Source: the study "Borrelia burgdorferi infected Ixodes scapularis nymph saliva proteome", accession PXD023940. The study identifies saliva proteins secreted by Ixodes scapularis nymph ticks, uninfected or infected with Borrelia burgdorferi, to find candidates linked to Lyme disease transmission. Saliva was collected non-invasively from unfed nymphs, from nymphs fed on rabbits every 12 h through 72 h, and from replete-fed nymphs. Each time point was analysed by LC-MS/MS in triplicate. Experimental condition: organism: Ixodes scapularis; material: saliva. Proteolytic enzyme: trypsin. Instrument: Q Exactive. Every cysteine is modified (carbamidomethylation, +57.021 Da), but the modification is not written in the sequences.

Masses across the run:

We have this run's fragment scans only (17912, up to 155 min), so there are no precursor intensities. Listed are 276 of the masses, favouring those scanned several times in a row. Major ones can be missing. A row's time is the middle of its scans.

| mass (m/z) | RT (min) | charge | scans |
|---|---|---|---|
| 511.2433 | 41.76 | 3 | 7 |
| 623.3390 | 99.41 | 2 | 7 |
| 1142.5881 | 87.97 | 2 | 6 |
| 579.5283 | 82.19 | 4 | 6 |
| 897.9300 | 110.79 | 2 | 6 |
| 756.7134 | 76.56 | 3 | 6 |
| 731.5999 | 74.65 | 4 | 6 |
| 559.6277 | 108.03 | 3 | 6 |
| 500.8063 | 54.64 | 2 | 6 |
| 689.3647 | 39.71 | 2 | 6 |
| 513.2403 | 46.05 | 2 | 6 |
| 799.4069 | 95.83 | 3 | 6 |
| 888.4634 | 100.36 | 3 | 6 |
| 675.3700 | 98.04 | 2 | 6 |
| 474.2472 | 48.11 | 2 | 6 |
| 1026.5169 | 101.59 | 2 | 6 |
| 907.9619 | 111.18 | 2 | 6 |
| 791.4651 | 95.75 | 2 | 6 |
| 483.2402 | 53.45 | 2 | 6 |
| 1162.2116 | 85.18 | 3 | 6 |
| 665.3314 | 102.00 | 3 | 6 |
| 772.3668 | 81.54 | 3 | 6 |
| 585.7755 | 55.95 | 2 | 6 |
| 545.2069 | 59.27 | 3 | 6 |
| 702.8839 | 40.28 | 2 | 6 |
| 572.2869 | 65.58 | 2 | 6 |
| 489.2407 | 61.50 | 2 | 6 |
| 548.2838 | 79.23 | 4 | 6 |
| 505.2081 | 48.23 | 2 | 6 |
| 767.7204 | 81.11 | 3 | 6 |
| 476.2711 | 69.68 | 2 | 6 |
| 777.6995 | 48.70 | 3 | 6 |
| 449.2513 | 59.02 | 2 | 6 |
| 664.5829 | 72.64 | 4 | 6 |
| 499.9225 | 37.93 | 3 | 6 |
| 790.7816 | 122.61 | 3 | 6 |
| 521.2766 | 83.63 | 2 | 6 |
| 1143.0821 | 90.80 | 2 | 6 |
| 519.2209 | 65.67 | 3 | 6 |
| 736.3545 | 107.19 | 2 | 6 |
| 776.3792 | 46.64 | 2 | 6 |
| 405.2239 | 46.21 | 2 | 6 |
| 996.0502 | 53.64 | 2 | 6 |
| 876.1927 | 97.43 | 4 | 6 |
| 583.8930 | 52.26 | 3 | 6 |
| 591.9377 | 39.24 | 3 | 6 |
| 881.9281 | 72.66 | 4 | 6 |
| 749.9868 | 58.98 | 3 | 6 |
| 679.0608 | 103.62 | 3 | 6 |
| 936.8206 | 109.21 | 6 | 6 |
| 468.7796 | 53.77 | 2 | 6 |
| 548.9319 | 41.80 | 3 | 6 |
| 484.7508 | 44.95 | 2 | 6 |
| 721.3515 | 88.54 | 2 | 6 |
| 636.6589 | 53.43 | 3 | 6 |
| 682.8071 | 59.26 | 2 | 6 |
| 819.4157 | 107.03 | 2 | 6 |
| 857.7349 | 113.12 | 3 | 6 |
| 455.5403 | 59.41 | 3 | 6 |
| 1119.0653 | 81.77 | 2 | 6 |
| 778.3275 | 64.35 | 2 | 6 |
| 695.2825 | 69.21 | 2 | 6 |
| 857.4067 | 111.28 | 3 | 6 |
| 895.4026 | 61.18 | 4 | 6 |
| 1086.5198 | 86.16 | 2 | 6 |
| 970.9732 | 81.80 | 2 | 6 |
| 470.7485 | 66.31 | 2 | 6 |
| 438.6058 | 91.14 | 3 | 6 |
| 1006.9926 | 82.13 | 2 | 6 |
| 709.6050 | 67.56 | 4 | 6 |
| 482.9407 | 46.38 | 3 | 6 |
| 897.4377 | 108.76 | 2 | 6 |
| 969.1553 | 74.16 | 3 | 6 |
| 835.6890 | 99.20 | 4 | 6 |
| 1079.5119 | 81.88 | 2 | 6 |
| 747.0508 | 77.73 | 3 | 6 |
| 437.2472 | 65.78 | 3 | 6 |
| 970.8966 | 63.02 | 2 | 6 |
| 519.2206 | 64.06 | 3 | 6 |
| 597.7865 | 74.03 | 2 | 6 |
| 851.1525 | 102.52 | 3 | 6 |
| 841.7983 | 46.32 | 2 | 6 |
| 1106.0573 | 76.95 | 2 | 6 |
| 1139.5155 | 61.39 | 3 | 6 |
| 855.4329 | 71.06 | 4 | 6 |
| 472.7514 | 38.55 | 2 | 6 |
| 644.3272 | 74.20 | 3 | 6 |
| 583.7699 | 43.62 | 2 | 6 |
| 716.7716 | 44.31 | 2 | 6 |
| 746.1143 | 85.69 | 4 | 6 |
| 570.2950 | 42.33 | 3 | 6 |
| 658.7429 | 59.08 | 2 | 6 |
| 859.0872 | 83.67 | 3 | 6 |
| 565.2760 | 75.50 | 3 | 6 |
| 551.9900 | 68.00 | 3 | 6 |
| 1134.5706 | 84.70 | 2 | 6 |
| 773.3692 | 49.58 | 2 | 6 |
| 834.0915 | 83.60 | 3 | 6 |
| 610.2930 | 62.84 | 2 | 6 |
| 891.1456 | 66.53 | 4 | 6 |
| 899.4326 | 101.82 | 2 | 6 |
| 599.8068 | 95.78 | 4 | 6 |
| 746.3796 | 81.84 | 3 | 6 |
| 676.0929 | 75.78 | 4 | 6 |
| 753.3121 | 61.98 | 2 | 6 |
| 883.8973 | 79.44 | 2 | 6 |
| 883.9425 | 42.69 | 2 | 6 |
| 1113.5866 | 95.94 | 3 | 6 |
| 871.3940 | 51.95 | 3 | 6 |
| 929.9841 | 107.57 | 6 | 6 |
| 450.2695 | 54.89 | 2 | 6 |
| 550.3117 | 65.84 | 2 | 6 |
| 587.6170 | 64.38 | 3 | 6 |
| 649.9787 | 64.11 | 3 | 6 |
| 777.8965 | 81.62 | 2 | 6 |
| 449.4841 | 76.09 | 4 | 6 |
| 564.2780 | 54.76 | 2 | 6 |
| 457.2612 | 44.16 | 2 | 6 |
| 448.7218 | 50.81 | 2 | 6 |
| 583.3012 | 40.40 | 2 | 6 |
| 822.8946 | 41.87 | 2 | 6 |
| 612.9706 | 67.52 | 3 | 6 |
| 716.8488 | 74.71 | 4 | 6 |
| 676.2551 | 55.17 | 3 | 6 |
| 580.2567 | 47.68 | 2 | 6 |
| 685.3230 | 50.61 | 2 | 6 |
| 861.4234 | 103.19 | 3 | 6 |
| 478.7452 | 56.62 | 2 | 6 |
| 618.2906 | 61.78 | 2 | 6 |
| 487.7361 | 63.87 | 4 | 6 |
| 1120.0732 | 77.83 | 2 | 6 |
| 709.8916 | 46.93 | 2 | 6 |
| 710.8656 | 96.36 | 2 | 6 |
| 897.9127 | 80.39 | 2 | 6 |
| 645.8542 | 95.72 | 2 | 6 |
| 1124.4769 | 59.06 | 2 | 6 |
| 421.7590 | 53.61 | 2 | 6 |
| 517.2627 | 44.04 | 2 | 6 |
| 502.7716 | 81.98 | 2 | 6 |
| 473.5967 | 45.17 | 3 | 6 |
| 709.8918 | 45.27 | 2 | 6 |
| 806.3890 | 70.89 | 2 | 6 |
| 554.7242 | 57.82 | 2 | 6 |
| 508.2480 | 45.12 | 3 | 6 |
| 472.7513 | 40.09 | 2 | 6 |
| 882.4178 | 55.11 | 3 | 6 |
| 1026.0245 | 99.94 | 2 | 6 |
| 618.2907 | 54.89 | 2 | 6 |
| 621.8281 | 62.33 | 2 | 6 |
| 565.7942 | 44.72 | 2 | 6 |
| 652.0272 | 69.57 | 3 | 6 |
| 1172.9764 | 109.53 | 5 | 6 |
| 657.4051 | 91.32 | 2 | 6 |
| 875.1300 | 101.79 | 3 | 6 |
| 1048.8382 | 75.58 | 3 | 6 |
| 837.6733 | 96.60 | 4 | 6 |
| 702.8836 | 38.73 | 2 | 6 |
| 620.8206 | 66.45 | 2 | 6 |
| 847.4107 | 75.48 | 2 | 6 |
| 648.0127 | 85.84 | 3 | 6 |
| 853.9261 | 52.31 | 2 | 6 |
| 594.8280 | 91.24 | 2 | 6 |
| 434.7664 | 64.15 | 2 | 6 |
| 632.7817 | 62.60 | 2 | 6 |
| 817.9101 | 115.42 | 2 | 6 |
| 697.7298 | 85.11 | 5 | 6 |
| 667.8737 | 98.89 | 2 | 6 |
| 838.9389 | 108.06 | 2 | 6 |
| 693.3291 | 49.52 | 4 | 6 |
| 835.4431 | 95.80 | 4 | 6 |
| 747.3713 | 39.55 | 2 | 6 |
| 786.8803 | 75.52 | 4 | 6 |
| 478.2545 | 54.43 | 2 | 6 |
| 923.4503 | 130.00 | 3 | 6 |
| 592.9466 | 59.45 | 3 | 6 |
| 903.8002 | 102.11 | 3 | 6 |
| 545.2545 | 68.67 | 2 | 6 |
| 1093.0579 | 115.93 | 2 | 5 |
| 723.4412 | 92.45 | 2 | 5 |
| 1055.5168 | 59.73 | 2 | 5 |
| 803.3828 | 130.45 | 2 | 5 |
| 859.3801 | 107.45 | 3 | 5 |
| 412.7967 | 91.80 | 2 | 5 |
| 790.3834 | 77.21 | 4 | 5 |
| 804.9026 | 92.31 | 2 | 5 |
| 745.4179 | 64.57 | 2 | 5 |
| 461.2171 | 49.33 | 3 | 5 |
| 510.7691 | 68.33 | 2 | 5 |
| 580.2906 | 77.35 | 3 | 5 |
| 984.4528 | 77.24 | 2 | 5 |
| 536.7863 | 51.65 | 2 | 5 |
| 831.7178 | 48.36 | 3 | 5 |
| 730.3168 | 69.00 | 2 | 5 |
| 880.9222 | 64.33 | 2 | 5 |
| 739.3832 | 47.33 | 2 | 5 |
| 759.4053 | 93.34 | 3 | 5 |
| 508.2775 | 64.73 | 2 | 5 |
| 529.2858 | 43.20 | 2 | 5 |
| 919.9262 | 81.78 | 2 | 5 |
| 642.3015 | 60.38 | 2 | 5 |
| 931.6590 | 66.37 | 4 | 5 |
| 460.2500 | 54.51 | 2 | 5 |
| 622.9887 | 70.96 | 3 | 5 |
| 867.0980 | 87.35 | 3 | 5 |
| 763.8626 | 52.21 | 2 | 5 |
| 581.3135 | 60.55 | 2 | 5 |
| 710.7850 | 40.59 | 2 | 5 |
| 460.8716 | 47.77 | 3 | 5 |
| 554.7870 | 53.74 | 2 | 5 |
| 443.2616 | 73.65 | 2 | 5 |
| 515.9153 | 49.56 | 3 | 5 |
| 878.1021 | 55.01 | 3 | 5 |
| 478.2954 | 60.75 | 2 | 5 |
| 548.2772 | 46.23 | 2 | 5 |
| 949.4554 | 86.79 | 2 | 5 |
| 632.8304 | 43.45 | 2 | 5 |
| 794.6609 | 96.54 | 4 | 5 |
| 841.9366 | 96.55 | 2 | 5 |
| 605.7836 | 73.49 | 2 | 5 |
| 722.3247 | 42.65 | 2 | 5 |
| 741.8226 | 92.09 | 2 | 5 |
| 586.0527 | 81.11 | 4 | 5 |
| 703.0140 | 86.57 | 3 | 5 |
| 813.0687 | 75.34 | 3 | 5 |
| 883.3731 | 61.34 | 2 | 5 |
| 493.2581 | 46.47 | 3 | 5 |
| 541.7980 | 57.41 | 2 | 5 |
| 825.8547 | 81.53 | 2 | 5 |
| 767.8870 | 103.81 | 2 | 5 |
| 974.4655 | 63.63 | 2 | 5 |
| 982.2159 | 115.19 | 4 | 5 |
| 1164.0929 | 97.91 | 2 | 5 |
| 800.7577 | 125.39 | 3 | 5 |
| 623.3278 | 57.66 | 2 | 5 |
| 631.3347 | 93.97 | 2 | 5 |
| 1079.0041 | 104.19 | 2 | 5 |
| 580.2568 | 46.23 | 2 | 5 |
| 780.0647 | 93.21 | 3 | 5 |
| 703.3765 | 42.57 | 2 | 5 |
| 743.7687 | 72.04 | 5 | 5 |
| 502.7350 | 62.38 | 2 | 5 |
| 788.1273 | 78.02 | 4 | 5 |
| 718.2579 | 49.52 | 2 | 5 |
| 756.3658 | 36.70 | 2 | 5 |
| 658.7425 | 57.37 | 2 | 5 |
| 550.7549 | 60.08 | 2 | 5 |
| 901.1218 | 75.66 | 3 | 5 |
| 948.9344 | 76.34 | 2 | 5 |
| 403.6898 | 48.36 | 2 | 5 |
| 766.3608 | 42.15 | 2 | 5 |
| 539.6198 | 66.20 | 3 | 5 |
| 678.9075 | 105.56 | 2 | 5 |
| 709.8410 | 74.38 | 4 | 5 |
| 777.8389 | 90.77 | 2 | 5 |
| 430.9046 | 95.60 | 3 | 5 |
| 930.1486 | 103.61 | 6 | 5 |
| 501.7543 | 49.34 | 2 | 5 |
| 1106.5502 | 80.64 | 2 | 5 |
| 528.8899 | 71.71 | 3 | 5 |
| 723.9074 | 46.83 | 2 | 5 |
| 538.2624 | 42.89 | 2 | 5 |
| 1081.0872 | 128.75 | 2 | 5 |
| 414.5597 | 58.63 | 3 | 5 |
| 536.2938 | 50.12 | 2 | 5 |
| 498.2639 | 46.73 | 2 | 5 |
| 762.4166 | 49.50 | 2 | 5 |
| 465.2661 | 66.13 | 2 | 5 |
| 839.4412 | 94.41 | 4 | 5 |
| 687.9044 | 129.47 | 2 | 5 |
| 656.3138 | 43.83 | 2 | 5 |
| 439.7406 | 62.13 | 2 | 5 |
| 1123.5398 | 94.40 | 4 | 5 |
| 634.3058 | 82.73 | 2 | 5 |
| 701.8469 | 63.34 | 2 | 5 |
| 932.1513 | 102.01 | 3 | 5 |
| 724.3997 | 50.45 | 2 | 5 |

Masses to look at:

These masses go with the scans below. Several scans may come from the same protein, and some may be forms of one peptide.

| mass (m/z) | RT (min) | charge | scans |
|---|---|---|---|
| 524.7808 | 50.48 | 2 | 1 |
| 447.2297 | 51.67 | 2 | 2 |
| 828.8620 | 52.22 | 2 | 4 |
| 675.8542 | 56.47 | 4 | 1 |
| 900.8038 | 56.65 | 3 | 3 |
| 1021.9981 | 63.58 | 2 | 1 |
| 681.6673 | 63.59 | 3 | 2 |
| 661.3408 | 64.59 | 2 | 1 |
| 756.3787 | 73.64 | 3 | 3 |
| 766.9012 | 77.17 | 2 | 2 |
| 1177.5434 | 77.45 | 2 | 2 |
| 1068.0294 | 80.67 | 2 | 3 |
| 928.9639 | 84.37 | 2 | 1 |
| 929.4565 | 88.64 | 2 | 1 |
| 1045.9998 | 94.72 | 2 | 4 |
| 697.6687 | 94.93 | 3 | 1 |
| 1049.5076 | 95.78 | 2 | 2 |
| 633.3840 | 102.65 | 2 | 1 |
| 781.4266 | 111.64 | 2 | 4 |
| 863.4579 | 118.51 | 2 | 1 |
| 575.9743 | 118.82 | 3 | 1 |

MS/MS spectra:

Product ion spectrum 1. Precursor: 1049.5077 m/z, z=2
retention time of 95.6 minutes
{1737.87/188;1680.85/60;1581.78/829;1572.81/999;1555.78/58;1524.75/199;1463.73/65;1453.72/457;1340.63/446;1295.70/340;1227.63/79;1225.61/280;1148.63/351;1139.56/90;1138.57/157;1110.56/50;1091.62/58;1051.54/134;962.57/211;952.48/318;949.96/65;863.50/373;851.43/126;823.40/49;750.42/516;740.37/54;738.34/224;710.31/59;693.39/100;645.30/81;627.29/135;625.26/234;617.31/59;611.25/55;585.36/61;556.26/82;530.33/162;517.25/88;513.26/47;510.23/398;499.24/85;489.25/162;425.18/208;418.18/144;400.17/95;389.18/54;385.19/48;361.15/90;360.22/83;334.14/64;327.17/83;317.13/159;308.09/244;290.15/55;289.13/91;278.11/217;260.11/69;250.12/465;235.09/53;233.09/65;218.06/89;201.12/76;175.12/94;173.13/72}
Leading candidate: SLCGVGALDSSVTLLDGYDR (confidence 0.99)
Protein: Putative alpha-macroglobulin (A0A4D5RM39)
Peak annotations: 1581.78 [y15]; 1453.72 [y13]; 1340.63 [y12]; 510.23 [y4]; 952.48 [y8]; 1225.61 [y11]; 625.26 [y5]; 738.34 [y6]; 1524.75 [y14]; 1737.87 [y17]; 489.25 [a5]; 317.13 [int CGV]; 1138.57 [y10]; 418.18 [b4]; 627.29 [b7-H2O]; 1051.54 [y9]; 851.43 [y7]; 400.17 [b4-H2O]; 175.12 [y1]; 361.15 [b3]; 218.06 [int CG]; 517.25 [b5]; 499.24 [b5-H2O]; 556.26 [b6-H2O]; 645.30 [b7]; 201.12 [b2]; 173.13 [a2]; 1680.85 [y16]; 617.31 [a7]; 290.15 [y2]

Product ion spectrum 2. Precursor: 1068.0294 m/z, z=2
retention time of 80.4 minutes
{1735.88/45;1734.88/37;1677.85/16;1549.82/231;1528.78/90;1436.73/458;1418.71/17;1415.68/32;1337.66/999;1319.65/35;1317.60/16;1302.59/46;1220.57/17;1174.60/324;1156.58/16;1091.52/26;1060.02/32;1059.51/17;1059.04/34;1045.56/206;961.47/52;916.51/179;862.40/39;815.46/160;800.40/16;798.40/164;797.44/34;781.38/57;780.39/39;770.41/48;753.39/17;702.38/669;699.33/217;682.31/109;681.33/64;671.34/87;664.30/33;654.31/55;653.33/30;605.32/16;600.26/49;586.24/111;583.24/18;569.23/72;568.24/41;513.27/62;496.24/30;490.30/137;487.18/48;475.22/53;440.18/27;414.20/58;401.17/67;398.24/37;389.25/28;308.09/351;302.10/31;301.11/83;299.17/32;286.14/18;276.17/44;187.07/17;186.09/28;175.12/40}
Leading candidate: VGEDGQLVYEETLPDTITR (confidence 0.99)
Protein: Putative alpha-macroglobulin (A0A4D5RM39)
Peak annotations: 1337.66 [y11]; 702.38 [y6]; 1436.73 [y12]; 1174.60 [y10]; 1549.82 [y13]; 699.33 [b7]; 1045.56 [y9]; 916.51 [y8]; 798.40 [b8]; 815.46 [y7]; 490.30 [y4]; 586.24 [b6]; 682.31 [b7-NH3]; 671.34 [a7]; 301.11 [int DGQ]; 569.23 [b6-NH3]; 401.17 [b4]; 681.33 [b7-H2O]; 414.20 [int DGQL]; 781.38 [b8-NH3]; 961.47 [b9]; 770.41 [a8]; 1302.59 [b12-H2O]; 1735.88 [y15+i]; 276.17 [y2]; 568.24 [b6-H2O]; 175.12 [y1]; 780.39 [b8-H2O]; 398.24 [int GQLV]; 1734.88 [y15]; 1319.65 [y11-H2O]; 1415.68 [b13-H2O]; 299.17 [int GQL]; 302.10 [int GED]; 186.09 [int GQ]; 389.25 [y3]; 440.18 [b5-H2O]; 286.14 [b3]; 1059.51 [precursor-NH3^2]; 187.07 [int GE]; 1418.71 [y12-H2O]; 605.32 [y5]; 1156.58 [y10-H2O]

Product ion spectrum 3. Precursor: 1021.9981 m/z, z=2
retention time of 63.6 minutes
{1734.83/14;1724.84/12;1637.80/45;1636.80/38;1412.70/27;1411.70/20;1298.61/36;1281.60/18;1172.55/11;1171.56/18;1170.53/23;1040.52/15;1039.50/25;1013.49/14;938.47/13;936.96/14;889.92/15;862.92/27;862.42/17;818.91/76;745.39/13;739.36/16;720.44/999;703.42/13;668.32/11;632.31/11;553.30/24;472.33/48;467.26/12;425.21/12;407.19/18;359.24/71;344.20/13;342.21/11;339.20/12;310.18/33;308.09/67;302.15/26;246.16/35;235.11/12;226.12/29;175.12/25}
Leading candidate: ATFSPQIQMTAQADKDYK (confidence 0.99)
Protein: Putative alpha-macroglobulin (A0A4D5RM39)
Peak annotations: 818.91 [y14^2]; 1637.80 [y14+i]; 1636.80 [y14]; 1298.61 [y11]; 310.18 [y2]; 1412.70 [y12+i]; 862.92 [y15^2+i]; 302.15 [b3-H2O]; 1039.50 [y9]; 553.30 [y4]; 1170.53 [y10]; 1411.70 [y12]; 1281.60 [y11-NH3]; 407.19 [b4]; 862.42 [y15^2]; 739.36 [y6]; 1013.49 [precursor-NH3^2]; 745.39 [b7]; 938.47 [y8]; 425.21 [y3]; 339.20 [int PQI]; 467.26 [int PQIQ]; 668.32 [y5]; 632.31 [b6]

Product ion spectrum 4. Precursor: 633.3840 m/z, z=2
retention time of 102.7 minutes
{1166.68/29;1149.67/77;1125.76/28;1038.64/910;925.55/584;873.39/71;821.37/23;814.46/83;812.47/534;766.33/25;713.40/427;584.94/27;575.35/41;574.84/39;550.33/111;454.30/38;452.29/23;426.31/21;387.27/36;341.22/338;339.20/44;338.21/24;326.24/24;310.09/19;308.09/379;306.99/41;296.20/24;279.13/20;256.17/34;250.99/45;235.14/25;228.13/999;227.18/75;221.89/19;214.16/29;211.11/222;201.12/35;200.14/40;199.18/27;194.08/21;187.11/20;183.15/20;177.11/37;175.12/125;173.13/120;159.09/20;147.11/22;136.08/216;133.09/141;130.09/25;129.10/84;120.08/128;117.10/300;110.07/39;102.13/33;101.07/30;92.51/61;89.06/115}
Leading candidate: VQLLVYYVLR (confidence 0.99)
Protein: Putative alpha-macroglobulin (A0A4D5RM39)
Peak annotations: 228.13 [b2]; 1038.64 [y8]; 925.55 [y7]; 812.47 [y6]; 713.40 [y5]; 341.22 [b3]; 211.11 [b2-NH3]; 136.08 [Y immonium]; 175.12 [y1]; 550.33 [y4]; 1149.67 [y9-NH3]; 227.18 [int LL]; 200.14 [a2]; 454.30 [b4]; 387.27 [y3]; 101.07 [Q immonium]; 199.18 [int LL-CO]; 326.24 [int LLV]; 426.31 [a4]

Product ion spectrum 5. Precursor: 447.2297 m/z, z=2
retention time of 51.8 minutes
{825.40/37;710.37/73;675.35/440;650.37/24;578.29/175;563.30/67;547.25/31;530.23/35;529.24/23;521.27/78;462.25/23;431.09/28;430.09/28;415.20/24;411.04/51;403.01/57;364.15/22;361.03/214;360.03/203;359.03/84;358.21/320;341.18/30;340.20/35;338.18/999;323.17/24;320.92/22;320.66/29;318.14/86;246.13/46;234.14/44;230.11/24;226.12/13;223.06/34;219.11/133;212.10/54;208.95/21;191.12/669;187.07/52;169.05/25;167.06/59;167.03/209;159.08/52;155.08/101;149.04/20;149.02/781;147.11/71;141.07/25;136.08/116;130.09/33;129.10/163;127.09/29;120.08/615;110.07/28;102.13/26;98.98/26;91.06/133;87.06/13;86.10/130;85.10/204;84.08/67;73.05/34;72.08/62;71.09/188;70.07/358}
Leading candidate: AFPGYPNK (confidence 0.99)
Protein: Putative alpha-macroglobulin (A0A4D5RM39)
Peak annotations: 338.18 [y6^2]; 191.12 [a2]; 120.08 [F immonium]; 675.35 [y6]; 70.07 [P immonium]; 358.21 [y3]; 578.29 [y5]; 129.10 [y1-H2O]; 219.11 [b2]; 136.08 [Y immonium]; 155.08 [int PG]; 318.14 [int PGY]; 521.27 [y4]; 147.11 [y1]; 84.08 [K-NH3 immonium]; 212.10 [int PN]; 340.20 [y3-H2O]; 130.09 [y1-NH3]; 341.18 [y3-NH3]; 127.09 [int PG-CO]; 415.20 [int PGYP]; 87.06 [N immonium]

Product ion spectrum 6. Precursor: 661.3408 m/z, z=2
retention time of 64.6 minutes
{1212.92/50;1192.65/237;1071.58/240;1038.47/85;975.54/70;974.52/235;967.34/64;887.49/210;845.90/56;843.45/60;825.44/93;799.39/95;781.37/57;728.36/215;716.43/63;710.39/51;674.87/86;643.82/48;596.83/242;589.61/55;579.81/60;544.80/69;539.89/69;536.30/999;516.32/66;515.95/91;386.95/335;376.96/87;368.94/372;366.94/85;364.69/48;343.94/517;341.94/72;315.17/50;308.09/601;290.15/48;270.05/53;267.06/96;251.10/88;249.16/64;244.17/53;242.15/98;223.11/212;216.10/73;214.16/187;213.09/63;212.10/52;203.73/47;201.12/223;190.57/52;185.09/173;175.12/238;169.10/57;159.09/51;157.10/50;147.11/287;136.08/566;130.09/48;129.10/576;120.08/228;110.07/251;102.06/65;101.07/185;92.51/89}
Leading candidate: YSPSGNSLLIDR (confidence 0.99)
Protein: Putative alpha-macroglobulin (A0A4D5RM39)
Peak annotations: 536.30 [y10^2]; 136.08 [Y immonium]; 1071.58 [y10]; 175.12 [y1]; 974.52 [y9]; 223.11 [a2]; 887.49 [y8]; 251.10 [b2]; 516.32 [y4]; 716.43 [y6]; 579.81 [y11^2]; 315.17 [int NSL]; 290.15 [y2]

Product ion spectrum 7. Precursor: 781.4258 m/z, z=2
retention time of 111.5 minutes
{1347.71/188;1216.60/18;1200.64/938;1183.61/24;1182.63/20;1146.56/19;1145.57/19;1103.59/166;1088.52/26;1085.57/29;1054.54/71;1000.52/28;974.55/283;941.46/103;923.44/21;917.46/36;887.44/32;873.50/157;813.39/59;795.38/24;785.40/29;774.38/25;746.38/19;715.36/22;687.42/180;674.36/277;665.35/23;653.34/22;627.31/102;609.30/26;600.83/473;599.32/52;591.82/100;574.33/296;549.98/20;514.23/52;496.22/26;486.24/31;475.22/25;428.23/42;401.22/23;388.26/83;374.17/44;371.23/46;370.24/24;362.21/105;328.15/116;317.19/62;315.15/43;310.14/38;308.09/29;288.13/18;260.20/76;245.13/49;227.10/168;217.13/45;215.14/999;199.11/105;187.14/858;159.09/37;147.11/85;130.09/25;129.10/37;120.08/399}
Leading candidate: TLFPETWLWQIK (confidence 0.99)
Protein: Putative alpha-macroglobulin (A0A4D5RM39)
Peak annotations: 215.14 [b2]; 1200.64 [y9]; 187.14 [a2]; 600.83 [y9^2]; 120.08 [F immonium]; 574.33 [y4]; 974.55 [y7]; 674.36 [y10^2]; 1347.71 [y10]; 687.42 [y5]; 227.10 [int PE]; 1103.59 [y8]; 873.50 [y6]; 328.15 [int PET]; 199.11 [int PE-CO]; 362.21 [b3]; 627.31 [int PETWL]; 591.82 [y9-H2O^2]; 147.11 [y1]; 388.26 [y3]; 260.20 [y2]; 813.39 [int PETWLW]; 514.23 [int PETW]; 245.13 [int FP]; 371.23 [y3-NH3]; 217.13 [int FP-CO]; 374.17 [int FPE]; 315.15 [int WQ]; 428.23 [int LWQ]; 310.14 [int PET-H2O]; 159.09 [W immonium]; 129.10 [y1-H2O]; 1085.57 [y8-H2O]; 130.09 [y1-NH3]; 475.22 [int FPET]; 370.24 [y3-H2O]; 1183.61 [y9-NH3]; 401.22 [int TWL]; 1182.63 [y9-H2O]; 288.13 [int TW]

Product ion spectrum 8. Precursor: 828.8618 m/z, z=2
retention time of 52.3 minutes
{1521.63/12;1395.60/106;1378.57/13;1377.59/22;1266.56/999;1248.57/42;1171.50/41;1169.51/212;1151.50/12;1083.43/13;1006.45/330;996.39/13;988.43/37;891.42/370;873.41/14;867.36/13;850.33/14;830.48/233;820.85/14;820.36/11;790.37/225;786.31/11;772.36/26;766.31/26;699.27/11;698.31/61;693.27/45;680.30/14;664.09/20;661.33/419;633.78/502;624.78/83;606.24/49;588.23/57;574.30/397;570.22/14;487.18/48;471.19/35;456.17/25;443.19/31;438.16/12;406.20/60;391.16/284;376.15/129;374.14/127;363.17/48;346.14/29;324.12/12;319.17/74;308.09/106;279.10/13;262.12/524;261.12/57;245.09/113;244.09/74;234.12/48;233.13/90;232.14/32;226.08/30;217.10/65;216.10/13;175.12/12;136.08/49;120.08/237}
Leading candidate: FNEPYDTESPASSGR (confidence 0.99)
Protein: Putative alpha-macroglobulin (A0A4D5RM39)
Peak annotations: 1266.56 [y12]; 262.12 [b2]; 633.78 [y12^2]; 661.33 [y7]; 574.30 [y6]; 891.42 [y9]; 1006.45 [y10]; 391.16 [b3]; 120.08 [F immonium]; 790.37 [y8]; 1169.51 [y11]; 376.15 [int PYD]; 374.14 [b3-NH3]; 245.09 [b2-NH3]; 1395.60 [y13]; 233.13 [int PY-CO]; 624.78 [y12-H2O^2]; 244.09 [int NE]; 319.17 [y3]; 698.31 [y13^2]; 406.20 [y4]; 261.12 [int PY]; 606.24 [int PYDTE]; 136.08 [Y immonium]; 234.12 [a2]; 363.17 [a3]; 693.27 [int PYDTES]; 988.43 [y10-H2O]; 471.19 [b4-NH3]; 232.14 [y2]; 226.08 [int NE-H2O]; 772.36 [y8-H2O]; 766.31 [b6]; 1377.59 [y13-H2O]; 873.41 [y9-H2O]; 850.33 [b7-NH3]; 1083.43 [b9]; 1378.57 [y13-NH3]; 996.39 [b8]; 216.10 [int NE-CO]; 279.10 [int YD]; 1151.50 [y11-H2O]; 175.12 [y1]

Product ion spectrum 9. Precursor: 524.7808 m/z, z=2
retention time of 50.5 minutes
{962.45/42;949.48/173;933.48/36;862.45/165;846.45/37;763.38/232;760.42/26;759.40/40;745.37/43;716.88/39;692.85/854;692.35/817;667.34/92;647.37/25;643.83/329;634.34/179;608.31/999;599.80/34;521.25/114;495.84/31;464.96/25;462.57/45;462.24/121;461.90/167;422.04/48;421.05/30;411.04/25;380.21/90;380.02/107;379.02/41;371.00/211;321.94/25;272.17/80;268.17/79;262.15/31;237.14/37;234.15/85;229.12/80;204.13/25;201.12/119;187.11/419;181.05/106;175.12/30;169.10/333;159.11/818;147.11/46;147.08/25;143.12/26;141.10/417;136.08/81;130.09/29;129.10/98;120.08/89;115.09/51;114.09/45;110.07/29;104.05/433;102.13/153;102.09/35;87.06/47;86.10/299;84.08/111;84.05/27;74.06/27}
Leading candidate: VSVELSAESK (confidence 0.99)
Protein: Putative alpha-macroglobulin (A0A4D5RM39)
Peak annotations: 159.11 [a2]; 187.11 [b2]; 169.10 [b2-H2O]; 86.10 [L/I immonium]; 763.38 [y7]; 634.34 [y6]; 949.48 [y9]; 862.45 [y8]; 521.25 [y5]; 84.08 [K-NH3 immonium]; 129.10 [y1-H2O]; 234.15 [y2]; 268.17 [b3-H2O]; 147.11 [y1]; 745.37 [y7-H2O]; 130.09 [y1-NH3]; 84.05 [E-H2O immonium]

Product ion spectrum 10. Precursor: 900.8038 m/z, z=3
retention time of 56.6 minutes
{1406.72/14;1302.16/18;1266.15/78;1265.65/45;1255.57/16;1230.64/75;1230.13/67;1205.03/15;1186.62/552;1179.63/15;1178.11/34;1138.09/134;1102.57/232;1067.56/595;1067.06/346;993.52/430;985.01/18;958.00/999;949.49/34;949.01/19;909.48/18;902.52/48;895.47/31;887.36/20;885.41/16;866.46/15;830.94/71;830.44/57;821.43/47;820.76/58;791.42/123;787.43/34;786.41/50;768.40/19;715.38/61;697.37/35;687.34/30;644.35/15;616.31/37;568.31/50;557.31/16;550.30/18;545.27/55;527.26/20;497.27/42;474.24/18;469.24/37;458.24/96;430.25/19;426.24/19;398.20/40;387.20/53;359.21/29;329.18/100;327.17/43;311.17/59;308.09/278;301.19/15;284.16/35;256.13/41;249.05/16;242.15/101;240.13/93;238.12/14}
Leading candidate: VAASPAAFAPSAPRPPSGQAAQGTHSIR (confidence 0.90)
Protein: Putative alpha-macroglobulin (A0A4D5RM39)
Peak annotations: 958.00 [y19^2]; 1067.56 [y21^2+i]; 1186.62 [y24^2]; 993.52 [y20^2]; 1067.06 [y21^2]; 1102.57 [y22^2]; 1138.09 [y23^2]; 242.15 [b3]; 329.18 [b4]; 458.24 [int PAAFA]; 240.13 [int PAA]; 1266.15 [y26^2+i]; 830.94 [y16^2+i]; 1230.13 [y25^2]; 715.38 [b8]; 311.17 [b4-H2O]; 830.44 [y16^2]; 786.41 [b9]; 568.31 [b7]; 821.43 [y16-H2O^2]; 1265.65 [y26^2]; 327.17 [int AASP]; 497.27 [b6]; 256.13 [int ASP]; 697.37 [b8-H2O]; 1178.11 [y24-NH3^2]; 949.49 [y19-NH3^2]; 426.24 [b5]; 768.40 [b9-H2O]; 949.01 [y19-H2O^2]; 985.01 [y20-NH3^2]; 909.48 [y18^2]; 550.30 [b7-H2O]; 301.19 [a4]; 238.12 [int ASP-H2O]; 1406.72 [y14]

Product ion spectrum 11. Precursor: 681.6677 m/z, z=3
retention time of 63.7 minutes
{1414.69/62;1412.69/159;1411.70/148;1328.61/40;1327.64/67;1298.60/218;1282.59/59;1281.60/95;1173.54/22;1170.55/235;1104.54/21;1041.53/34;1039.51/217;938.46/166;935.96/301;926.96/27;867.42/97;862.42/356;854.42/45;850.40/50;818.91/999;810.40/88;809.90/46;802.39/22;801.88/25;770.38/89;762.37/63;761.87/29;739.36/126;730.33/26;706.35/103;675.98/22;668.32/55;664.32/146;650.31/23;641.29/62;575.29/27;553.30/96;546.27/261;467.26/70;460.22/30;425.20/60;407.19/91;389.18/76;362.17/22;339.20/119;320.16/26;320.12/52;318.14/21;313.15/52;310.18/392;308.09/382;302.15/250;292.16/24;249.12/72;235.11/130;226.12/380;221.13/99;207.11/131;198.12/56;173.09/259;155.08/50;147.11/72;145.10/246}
Same neutral mass as scan 3, at another charge and at about the same time. Recurring here: that scan's y6, y8, y9, y10, y11, y12, y14^2 and y15^2.
Leading candidate: ATFSPQIQMTAQADKDYK (confidence 0.99)
Protein: Putative alpha-macroglobulin (A0A4D5RM39)
Peak annotations: 818.91 [y14^2]; 310.18 [y2]; 226.12 [int PQ]; 862.42 [y15^2]; 935.96 [y16^2]; 173.09 [b2]; 302.15 [b3-H2O]; 145.10 [a2]; 1170.55 [y10]; 1298.60 [y11]; 1039.51 [y9]; 938.46 [y8]; 1412.69 [y12+i]; 1411.70 [y12]; 207.11 [int FS-CO]; 235.11 [int FS]; 739.36 [y6]; 339.20 [int PQI]; 706.35 [y12^2]; 221.13 [int TF-CO]; 867.42 [y7]; 553.30 [y4]; 407.19 [b4]; 770.38 [y13^2]; 810.40 [b15^2+i]; 389.18 [b4-H2O]; 249.12 [int TF]; 147.11 [y1]; 467.26 [int PQIQ]; 641.29 [y11-NH3^2]; 425.20 [y3]; 198.12 [int PQ-CO]; 668.32 [y5]; 313.15 [int SPQ]; 155.08 [b2-H2O]; 809.90 [b15^2]; 460.22 [int FSPQ]; 761.87 [y13-NH3^2]; 926.96 [y16-H2O^2]; 320.16 [b3]; 292.16 [a3]

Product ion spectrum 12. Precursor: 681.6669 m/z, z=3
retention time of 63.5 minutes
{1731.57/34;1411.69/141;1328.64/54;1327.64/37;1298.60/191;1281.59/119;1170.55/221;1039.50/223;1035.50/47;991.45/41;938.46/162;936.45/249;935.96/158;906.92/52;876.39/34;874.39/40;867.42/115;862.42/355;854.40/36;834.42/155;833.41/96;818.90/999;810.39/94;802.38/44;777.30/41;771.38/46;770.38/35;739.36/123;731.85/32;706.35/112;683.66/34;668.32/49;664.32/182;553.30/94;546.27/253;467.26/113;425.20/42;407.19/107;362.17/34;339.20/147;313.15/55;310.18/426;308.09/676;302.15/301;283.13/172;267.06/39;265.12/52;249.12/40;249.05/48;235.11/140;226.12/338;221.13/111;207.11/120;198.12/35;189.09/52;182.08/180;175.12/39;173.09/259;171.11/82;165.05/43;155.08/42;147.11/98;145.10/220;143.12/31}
Same precursor as scan 11 and at about the same time. Shared peaks include scan 11's y10, y11, y12, y12^2, y13^2, y14^2, y15^2 and y16^2.
Leading candidate: ATFSPQIQMTAQADKDYK (confidence 0.99)
Protein: Putative alpha-macroglobulin (A0A4D5RM39)
Peak annotations: 818.90 [y14^2]; 310.18 [y2]; 862.42 [y15^2]; 226.12 [int PQ]; 302.15 [b3-H2O]; 173.09 [b2]; 936.45 [y16^2+i]; 1039.50 [y9]; 1170.55 [y10]; 145.10 [a2]; 1298.60 [y11]; 938.46 [y8]; 935.96 [y16^2]; 339.20 [int PQI]; 1411.69 [y12]; 235.11 [int FS]; 739.36 [y6]; 207.11 [int FS-CO]; 1281.59 [y11-NH3]; 867.42 [y7]; 467.26 [int PQIQ]; 706.35 [y12^2]; 221.13 [int TF-CO]; 407.19 [b4]; 147.11 [y1]; 553.30 [y4]; 810.39 [y14-NH3^2]; 313.15 [int SPQ]; 668.32 [y5]; 155.08 [b2-H2O]; 425.20 [y3]; 249.12 [int TF]; 198.12 [int PQ-CO]; 770.38 [y13^2]

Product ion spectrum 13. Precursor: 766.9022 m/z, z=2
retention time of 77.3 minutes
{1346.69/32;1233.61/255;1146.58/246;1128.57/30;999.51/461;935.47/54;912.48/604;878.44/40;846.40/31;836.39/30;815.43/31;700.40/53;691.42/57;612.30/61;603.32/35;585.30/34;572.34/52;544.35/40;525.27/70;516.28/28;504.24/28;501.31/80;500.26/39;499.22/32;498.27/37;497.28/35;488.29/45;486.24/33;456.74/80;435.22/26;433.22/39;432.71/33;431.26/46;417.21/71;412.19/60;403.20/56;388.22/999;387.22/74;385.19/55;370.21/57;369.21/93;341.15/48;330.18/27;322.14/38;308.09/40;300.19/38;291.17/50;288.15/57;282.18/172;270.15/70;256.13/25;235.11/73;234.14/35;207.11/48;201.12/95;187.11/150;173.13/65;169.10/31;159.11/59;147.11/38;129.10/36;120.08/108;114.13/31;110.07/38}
Leading candidate: VSLSFSPDQALPGSK (confidence 0.99)
Protein: Putative alpha-macroglobulin (A0A4D5RM39)
Peak annotations: 388.22 [y4]; 912.48 [y9]; 999.51 [y10]; 1233.61 [y12]; 1146.58 [y11]; 282.18 [b3-H2O]; 187.11 [b2]; 120.08 [F immonium]; 201.12 [int SL]; 369.21 [b4-H2O]; 456.74 [y9^2]; 501.31 [y5]; 387.22 [b4]; 235.11 [int SF]; 525.27 [int PDQAL]; 270.15 [int SLS-H2O]; 173.13 [int SL-CO]; 412.19 [int PDQA]; 159.11 [a2]; 370.21 [y4-H2O]; 288.15 [int SLS]; 700.40 [y7]; 572.34 [y6]; 291.17 [y3]; 341.15 [int PDQ]; 207.11 [int SF-CO]; 500.26 [y10^2]; 147.11 [y1]; 300.19 [b3]; 322.14 [int SFS]; 129.10 [y1-H2O]; 603.32 [b6-H2O]; 234.14 [y2]; 1346.69 [y13]; 169.10 [b2-H2O]; 815.43 [y8]; 516.28 [b5-H2O]; 435.22 [int SLSF]

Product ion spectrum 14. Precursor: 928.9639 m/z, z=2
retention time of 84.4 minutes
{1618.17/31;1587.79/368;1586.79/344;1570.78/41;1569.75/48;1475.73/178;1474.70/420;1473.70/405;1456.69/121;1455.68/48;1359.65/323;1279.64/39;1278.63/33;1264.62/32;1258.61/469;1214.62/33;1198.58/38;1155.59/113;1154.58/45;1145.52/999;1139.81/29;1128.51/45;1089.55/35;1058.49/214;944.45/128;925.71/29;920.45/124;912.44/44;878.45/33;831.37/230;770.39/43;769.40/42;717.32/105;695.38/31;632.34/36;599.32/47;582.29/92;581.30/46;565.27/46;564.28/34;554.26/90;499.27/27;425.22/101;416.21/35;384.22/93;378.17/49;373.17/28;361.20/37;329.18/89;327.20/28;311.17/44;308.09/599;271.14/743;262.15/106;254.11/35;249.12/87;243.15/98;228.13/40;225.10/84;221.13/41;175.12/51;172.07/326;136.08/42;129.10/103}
Leading candidate: NGVLNTISNLNYEYSR (confidence 0.99)
Protein: Putative alpha-macroglobulin (A0A4D5RM39)
Peak annotations: 1145.52 [y9]; 271.14 [b3]; 1258.61 [y10]; 1474.70 [y12+i]; 1473.70 [y12]; 1587.79 [y13+i]; 1586.79 [y13]; 172.07 [b2]; 1359.65 [y11]; 831.37 [y6]; 1058.49 [y8]; 944.45 [y7]; 920.45 [precursor-NH3^2]; 1456.69 [y12-NH3]; 262.15 [y2]; 717.32 [y5]; 425.22 [y3]; 243.15 [a3]; 384.22 [b4]; 582.29 [b6-NH3]; 554.26 [y4]; 329.18 [int LNT]; 175.12 [y1]; 1455.68 [y12-H2O]; 1569.75 [y13-NH3]; 599.32 [b6]; 581.30 [b6-H2O]; 311.17 [int LNT-H2O]; 136.08 [Y immonium]; 228.13 [int LN]; 416.21 [int NTIS]; 254.11 [b3-NH3]; 695.38 [b7-NH3]; 327.20 [int VLN]

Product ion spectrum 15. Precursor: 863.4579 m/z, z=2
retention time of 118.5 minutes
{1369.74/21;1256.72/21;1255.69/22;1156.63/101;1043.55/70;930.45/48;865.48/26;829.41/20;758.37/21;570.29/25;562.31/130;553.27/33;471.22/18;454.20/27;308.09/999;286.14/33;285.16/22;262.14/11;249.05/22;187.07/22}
Leading candidate: GEVANVILTAFSYVDK (confidence 0.99)
Protein: Putative alpha-macroglobulin (A0A4D5RM39)
Peak annotations: 1156.63 [y10]; 1043.55 [y9]; 930.45 [y8]; 553.27 [b6-NH3]; 286.14 [b3]; 454.20 [b5-NH3]; 570.29 [b6]; 187.07 [b2]; 285.16 [int VAN]; 1255.69 [y11]; 758.37 [y6]; 1369.74 [y12]; 829.41 [y7]; 471.22 [b5]; 262.14 [y2]

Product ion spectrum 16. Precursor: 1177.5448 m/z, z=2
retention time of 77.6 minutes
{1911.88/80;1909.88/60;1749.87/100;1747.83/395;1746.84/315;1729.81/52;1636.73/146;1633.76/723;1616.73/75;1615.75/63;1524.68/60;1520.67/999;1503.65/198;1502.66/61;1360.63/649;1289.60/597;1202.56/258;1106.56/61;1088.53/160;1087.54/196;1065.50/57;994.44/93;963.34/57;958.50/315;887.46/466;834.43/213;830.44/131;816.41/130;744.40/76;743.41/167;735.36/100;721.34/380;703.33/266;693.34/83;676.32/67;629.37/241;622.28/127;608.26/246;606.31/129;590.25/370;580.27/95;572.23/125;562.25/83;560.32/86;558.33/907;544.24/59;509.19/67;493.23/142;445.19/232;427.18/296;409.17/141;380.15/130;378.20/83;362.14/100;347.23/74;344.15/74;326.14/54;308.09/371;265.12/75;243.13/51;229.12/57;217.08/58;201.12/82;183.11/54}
Leading candidate: EVDTYLLCASDEAGSNAPNSLK (confidence 0.99)
Protein: Putative alpha-macroglobulin (A0A4D5RM39)
Peak annotations: 1520.67 [y15]; 558.33 [y5]; 1633.76 [y16]; 1360.63 [y14]; 1289.60 [y13]; 887.46 [y9]; 1747.83 [y17+i]; 721.34 [b6]; 590.25 [b5-H2O]; 1746.84 [y17]; 958.50 [y10]; 427.18 [b4-H2O]; 703.33 [b6-H2O]; 1202.56 [y12]; 608.26 [b5]; 629.37 [y6]; 445.19 [b4]; 834.43 [b7]; 1503.65 [y15-NH3]; 1087.54 [y11]; 743.41 [y7]; 493.23 [int DTYL]; 830.44 [y8]; 380.15 [int DTY]; 816.41 [b7-H2O]; 362.14 [int DTY-H2O]; 378.20 [int TYL]; 693.34 [a6]; 201.12 [a2]; 1616.73 [y16-NH3]; 265.12 [int TY]; 347.23 [y3]; 344.15 [b3]; 1615.75 [y16-H2O]; 1502.66 [y15-H2O]; 1909.88 [y18]; 217.08 [int DT]; 229.12 [b2]; 1065.50 [b9]; 326.14 [b3-H2O]; 1729.81 [y17-NH3]

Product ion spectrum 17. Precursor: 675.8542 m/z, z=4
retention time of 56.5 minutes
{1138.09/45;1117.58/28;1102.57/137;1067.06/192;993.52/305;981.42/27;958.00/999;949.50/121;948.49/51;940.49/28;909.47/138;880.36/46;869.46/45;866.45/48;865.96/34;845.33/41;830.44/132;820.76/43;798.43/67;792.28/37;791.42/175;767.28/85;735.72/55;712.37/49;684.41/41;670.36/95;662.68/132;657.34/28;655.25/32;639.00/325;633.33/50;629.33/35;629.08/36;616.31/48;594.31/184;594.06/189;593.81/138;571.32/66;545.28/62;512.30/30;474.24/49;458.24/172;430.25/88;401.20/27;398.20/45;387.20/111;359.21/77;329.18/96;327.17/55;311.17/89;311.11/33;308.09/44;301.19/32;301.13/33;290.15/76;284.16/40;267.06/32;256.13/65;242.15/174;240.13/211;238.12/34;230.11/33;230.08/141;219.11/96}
The same neutral mass as scan 10, at another charge and at about the same time. Shared peaks include that scan's b4, y16^2, y18^2, y19^2, y20^2, y21^2, y22^2 and y23^2.
Leading candidate: VAASPAAFAPSAPRPPSGQAAQGTHSIR (confidence 0.99)
Protein: Putative alpha-macroglobulin (A0A4D5RM39)
Peak annotations: 958.00 [y19^2]; 639.00 [y19^3]; 993.52 [y20^2]; 240.13 [int PAA]; 1067.06 [y21^2]; 791.42 [y24^3]; 242.15 [b3]; 458.24 [int PAAFA]; 909.47 [y18^2]; 1102.57 [y22^2]; 662.68 [y20^3]; 830.44 [y16^2]; 387.20 [int PAAF]; 329.18 [b4]; 219.11 [int AF]; 670.36 [y6]; 311.17 [b4-H2O]; 290.15 [int AAF]; 798.43 [y7]; 256.13 [int ASP]; 327.17 [int AASP]; 633.33 [y26^4]; 1138.09 [y23^2]; 869.46 [y8]; 865.96 [y17^2]; 238.12 [int ASP-H2O]; 230.11 [int AAS]; 301.19 [a4]; 512.30 [y4]; 940.49 [y9]

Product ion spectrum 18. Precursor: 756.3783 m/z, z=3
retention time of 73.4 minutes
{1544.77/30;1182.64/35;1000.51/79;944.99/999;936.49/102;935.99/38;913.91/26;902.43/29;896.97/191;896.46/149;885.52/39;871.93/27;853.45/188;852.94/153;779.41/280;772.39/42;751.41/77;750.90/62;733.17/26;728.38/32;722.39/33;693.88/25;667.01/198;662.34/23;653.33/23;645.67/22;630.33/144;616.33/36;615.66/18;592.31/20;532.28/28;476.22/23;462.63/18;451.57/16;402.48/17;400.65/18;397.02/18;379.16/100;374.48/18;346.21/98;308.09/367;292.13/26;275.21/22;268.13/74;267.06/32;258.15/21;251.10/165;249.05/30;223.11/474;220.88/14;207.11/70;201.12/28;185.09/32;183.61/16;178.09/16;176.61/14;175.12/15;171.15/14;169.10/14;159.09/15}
Leading candidate: SYQPSFGGGGFGGALRPVADAQK (confidence 0.99)
Protein: Putative alpha-macroglobulin (A0A4D5RM39)
Peak annotations: 944.99 [y20^2]; 223.11 [a2]; 779.41 [y17^2]; 896.97 [y19^2+i]; 853.45 [y18^2+i]; 251.10 [b2]; 852.94 [y18^2]; 896.46 [y19^2]; 630.33 [y20^3]; 936.49 [y20-NH3^2]; 379.16 [b3]; 346.21 [y3]; 1000.51 [y21-NH3^2]; 751.41 [y16^2+i]; 750.90 [y16^2]; 935.99 [y20-H2O^2]; 1182.64 [y12]; 722.39 [y15^2]; 185.09 [int PS]; 532.28 [y5]; 292.13 [int YQ]; 693.88 [y14^2]; 476.22 [b4]; 258.15 [y2-NH3]

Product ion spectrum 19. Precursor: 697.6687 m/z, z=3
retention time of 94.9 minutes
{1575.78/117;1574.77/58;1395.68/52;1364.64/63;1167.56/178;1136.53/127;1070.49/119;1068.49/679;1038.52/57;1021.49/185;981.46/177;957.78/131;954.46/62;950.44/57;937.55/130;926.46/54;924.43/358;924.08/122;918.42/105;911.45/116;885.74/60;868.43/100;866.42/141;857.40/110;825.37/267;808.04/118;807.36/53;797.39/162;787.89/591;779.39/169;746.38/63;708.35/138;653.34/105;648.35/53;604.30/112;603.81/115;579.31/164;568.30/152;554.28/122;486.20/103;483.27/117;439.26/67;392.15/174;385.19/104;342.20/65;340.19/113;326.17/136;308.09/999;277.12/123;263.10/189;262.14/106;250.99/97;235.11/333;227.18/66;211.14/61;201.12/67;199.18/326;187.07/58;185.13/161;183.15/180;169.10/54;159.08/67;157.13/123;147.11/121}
Leading candidate: DAQGNPLEVVSDSAEFAVDK (confidence 0.99)
Protein: Putative alpha-macroglobulin (A0A4D5RM39)
Peak annotations: 1068.49 [y10]; 924.43 [b9]; 825.37 [b8]; 1167.56 [y11]; 981.46 [y9]; 779.39 [y7]; 579.31 [y5]; 866.42 [y8]; 708.35 [y6]; 147.11 [y1]; 340.19 [int PLE]; 262.14 [y2]; 486.20 [b5]; 439.26 [int PLEV]; 159.08 [a2]; 342.20 [int LEV]; 746.38 [y14-NH3^2]; 187.07 [b2]; 807.36 [b8-H2O]; 1395.68 [y13]

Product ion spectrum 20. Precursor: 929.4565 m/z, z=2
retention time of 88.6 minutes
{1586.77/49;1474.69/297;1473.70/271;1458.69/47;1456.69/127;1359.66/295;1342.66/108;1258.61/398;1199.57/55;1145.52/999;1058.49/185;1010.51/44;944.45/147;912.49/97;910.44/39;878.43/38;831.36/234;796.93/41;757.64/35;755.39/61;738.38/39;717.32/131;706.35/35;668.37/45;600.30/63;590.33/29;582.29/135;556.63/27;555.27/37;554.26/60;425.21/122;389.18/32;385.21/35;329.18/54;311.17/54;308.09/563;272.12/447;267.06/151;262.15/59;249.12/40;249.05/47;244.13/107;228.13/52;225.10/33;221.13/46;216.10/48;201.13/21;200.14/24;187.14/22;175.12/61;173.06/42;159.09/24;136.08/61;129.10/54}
Relative to scan 14, the neutral mass is about 0.99 Da heavier. Shared peaks include that scan's y6, y7, y8, y9, y10, y11, y12 and y13. Shifted by that mass: scan 14's b2 to 173.06, b3 to 272.12, b4 to 385.21, b6 to 600.30.
Leading candidate: N[Deamidated]GVLNTISNLNYEYSR (confidence 0.98)
Protein: Putative alpha-macroglobulin (A0A4D5RM39)
Peak annotations: 1145.52 [y9]; 272.12 [b3]; 1258.61 [y10]; 1474.69 [y12+i]; 1359.66 [y11]; 1473.70 [y12]; 831.36 [y6]; 1058.49 [y8]; 944.45 [y7]; 582.29 [b6-H2O]; 717.32 [y5]; 1456.69 [y12-NH3]; 425.21 [y3]; 244.13 [a3]; 600.30 [b6]; 175.12 [y1]; 136.08 [Y immonium]; 554.26 [y4]; 262.15 [y2]; 329.18 [int LNT]; 311.17 [int LNT-H2O]; 228.13 [int LN]; 1586.77 [y13]; 216.10 [int NT]; 1010.51 [b10-NH3]; 173.06 [b2]; 385.21 [b4]; 200.14 [int LN-CO]

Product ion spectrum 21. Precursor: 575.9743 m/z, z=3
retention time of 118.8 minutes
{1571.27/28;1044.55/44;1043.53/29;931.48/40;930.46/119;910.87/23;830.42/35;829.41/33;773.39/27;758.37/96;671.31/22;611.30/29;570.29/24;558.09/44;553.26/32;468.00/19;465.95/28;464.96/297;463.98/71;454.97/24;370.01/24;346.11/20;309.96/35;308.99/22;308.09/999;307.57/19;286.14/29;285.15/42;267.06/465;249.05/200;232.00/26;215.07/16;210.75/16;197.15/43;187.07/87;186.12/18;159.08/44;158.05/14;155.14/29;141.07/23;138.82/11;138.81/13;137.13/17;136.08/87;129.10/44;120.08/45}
The same neutral mass as scan 15, in a different charge state and at about the same time. Recurring here: scan 15's b2, b3, b6, y6, y7, y8 and y9.
Leading candidate: GEVANVILTAFSYVDK (confidence 0.99)
Protein: Putative alpha-macroglobulin (A0A4D5RM39)
Peak annotations: 930.46 [y8]; 758.37 [y6]; 136.08 [Y immonium]; 187.07 [b2]; 120.08 [F immonium]; 159.08 [a2]; 129.10 [y1-H2O]; 829.41 [y7]; 553.26 [b6-NH3]; 611.30 [y5]; 1043.53 [y9]; 286.14 [b3]; 570.29 [b6]

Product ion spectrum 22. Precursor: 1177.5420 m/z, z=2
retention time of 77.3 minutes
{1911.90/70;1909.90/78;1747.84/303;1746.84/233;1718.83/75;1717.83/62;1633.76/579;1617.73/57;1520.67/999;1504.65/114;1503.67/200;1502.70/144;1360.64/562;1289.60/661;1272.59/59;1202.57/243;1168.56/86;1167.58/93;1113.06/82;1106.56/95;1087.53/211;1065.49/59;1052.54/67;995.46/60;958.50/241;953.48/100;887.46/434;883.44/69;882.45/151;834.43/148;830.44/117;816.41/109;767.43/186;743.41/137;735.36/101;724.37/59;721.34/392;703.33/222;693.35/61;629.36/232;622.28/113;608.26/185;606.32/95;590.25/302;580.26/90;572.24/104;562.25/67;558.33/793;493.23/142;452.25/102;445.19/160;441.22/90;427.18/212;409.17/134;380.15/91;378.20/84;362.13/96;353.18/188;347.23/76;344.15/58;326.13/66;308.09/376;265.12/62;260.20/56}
The same precursor as scan 16 and at about the same time. The peaks in common include scan 16's y11, y12, y13, y14, y15, y16, y17 and y18.
Leading candidate: EVDTYLLCASDEAGSNAPNSLK (confidence 0.99)
Protein: Putative alpha-macroglobulin (A0A4D5RM39)
Peak annotations: 1520.67 [y15]; 558.33 [y5]; 1289.60 [y13]; 1633.76 [y16]; 1360.64 [y14]; 887.46 [y9]; 721.34 [b6]; 1747.84 [y17+i]; 590.25 [b5-H2O]; 1202.57 [y12]; 958.50 [y10]; 1746.84 [y17]; 629.36 [y6]; 703.33 [b6-H2O]; 427.18 [b4-H2O]; 1087.53 [y11]; 608.26 [b5]; 445.19 [b4]; 834.43 [b7]; 493.23 [int DTYL]; 743.41 [y7]; 830.44 [y8]; 816.41 [b7-H2O]; 380.15 [int DTY]; 580.26 [a5]; 378.20 [int TYL]; 1909.90 [y18]; 347.23 [y3]; 326.13 [b3-H2O]; 265.12 [int TY]; 693.35 [a6]; 1065.49 [b9]; 344.15 [b3]; 260.20 [y2]

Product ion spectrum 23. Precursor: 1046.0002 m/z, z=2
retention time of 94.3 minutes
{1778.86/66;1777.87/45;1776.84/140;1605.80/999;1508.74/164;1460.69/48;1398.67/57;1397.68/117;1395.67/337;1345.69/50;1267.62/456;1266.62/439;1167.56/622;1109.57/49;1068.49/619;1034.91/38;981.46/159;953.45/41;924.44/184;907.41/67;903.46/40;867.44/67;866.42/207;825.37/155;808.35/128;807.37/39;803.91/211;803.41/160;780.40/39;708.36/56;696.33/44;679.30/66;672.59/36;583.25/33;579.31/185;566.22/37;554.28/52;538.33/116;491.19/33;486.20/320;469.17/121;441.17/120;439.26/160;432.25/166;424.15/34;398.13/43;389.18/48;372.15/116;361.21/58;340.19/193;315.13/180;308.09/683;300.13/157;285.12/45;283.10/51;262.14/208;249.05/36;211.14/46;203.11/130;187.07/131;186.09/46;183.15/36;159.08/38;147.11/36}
Same neutral mass as scan 19, in a different charge state. Recurring here: that scan's y2, y5, y6, y8, y9, y10, y11 and y13.
Leading candidate: DAQGNPLEVVSDSAEFAVDK (confidence 0.99)
Protein: Putative alpha-macroglobulin (A0A4D5RM39)
Peak annotations: 1605.80 [y15]; 1167.56 [y11]; 1068.49 [y10]; 1267.62 [y12+i]; 1266.62 [y12]; 1395.67 [y13]; 486.20 [b5]; 803.91 [y15^2+i]; 262.14 [y2]; 866.42 [y8]; 340.19 [int PLE]; 579.31 [y5]; 924.44 [b9]; 315.13 [b3]; 432.25 [y4]; 1508.74 [y14]; 439.26 [int PLEV]; 803.41 [y15^2]; 981.46 [y9]; 300.13 [int QGN]; 825.37 [b8]; 187.07 [b2]; 808.35 [b8-NH3]; 469.17 [b5-NH3]; 372.15 [b4]; 538.33 [int PLEVV]; 907.41 [b9-NH3]; 679.30 [b7-NH3]; 361.21 [y3]; 708.36 [y6]; 211.14 [int PL]; 186.09 [int QG]; 696.33 [b7]; 807.37 [b8-H2O]; 159.08 [a2]; 566.22 [b6-NH3]; 147.11 [y1]; 183.15 [int PL-CO]; 583.25 [b6]

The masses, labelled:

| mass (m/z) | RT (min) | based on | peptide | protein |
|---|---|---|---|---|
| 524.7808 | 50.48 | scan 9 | VSVELSAESK | Putative alpha-macroglobulin (A0A4D5RM39) |
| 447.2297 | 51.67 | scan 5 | AFPGYPNK | Putative alpha-macroglobulin (A0A4D5RM39) |
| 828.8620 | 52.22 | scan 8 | FNEPYDTESPASSGR | Putative alpha-macroglobulin (A0A4D5RM39) |
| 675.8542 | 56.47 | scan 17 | VAASPAAFAPSAPRPPSGQAAQGTHSIR | Putative alpha-macroglobulin (A0A4D5RM39) |
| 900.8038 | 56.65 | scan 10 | VAASPAAFAPSAPRPPSGQAAQGTHSIR | Putative alpha-macroglobulin (A0A4D5RM39) |
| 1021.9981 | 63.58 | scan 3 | ATFSPQIQMTAQADKDYK | Putative alpha-macroglobulin (A0A4D5RM39) |
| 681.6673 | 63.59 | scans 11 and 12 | ATFSPQIQMTAQADKDYK | Putative alpha-macroglobulin (A0A4D5RM39) |
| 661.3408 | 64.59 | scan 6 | YSPSGNSLLIDR | Putative alpha-macroglobulin (A0A4D5RM39) |
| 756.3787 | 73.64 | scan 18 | SYQPSFGGGGFGGALRPVADAQK | Putative alpha-macroglobulin (A0A4D5RM39) |
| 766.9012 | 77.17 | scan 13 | VSLSFSPDQALPGSK | Putative alpha-macroglobulin (A0A4D5RM39) |
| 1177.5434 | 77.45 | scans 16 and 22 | EVDTYLLCASDEAGSNAPNSLK | Putative alpha-macroglobulin (A0A4D5RM39) |
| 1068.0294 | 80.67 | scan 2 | VGEDGQLVYEETLPDTITR | Putative alpha-macroglobulin (A0A4D5RM39) |
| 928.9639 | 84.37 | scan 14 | NGVLNTISNLNYEYSR | Putative alpha-macroglobulin (A0A4D5RM39) |
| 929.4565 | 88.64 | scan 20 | N[Deamidated]GVLNTISNLNYEYSR | Putative alpha-macroglobulin (A0A4D5RM39) |
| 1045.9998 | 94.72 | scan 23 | DAQGNPLEVVSDSAEFAVDK | Putative alpha-macroglobulin (A0A4D5RM39) |
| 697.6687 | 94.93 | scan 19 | DAQGNPLEVVSDSAEFAVDK | Putative alpha-macroglobulin (A0A4D5RM39) |
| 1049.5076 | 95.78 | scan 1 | SLCGVGALDSSVTLLDGYDR | Putative alpha-macroglobulin (A0A4D5RM39) |
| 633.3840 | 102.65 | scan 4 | VQLLVYYVLR | Putative alpha-macroglobulin (A0A4D5RM39) |
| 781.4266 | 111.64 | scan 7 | TLFPETWLWQIK | Putative alpha-macroglobulin (A0A4D5RM39) |
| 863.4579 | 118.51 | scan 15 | GEVANVILTAFSYVDK | Putative alpha-macroglobulin (A0A4D5RM39) |
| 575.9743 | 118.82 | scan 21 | GEVANVILTAFSYVDK | Putative alpha-macroglobulin (A0A4D5RM39) |

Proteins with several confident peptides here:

- Scans 1, 2, 3, 4, 5, 6, 7, 8, 9, 10, 11, 12, 13, 14, 15, 16, 17, 18, 19, 20, 21, 22 and 23: 16 peptides of Putative alpha-macroglobulin (A0A4D5RM39). These scans cover residues 477-488, 498-515, 592-621, 627-671, 675-690, 706-720, 762-769, 776-838, 840-858, 899-914 and 1006-1027 of its 1550 residues.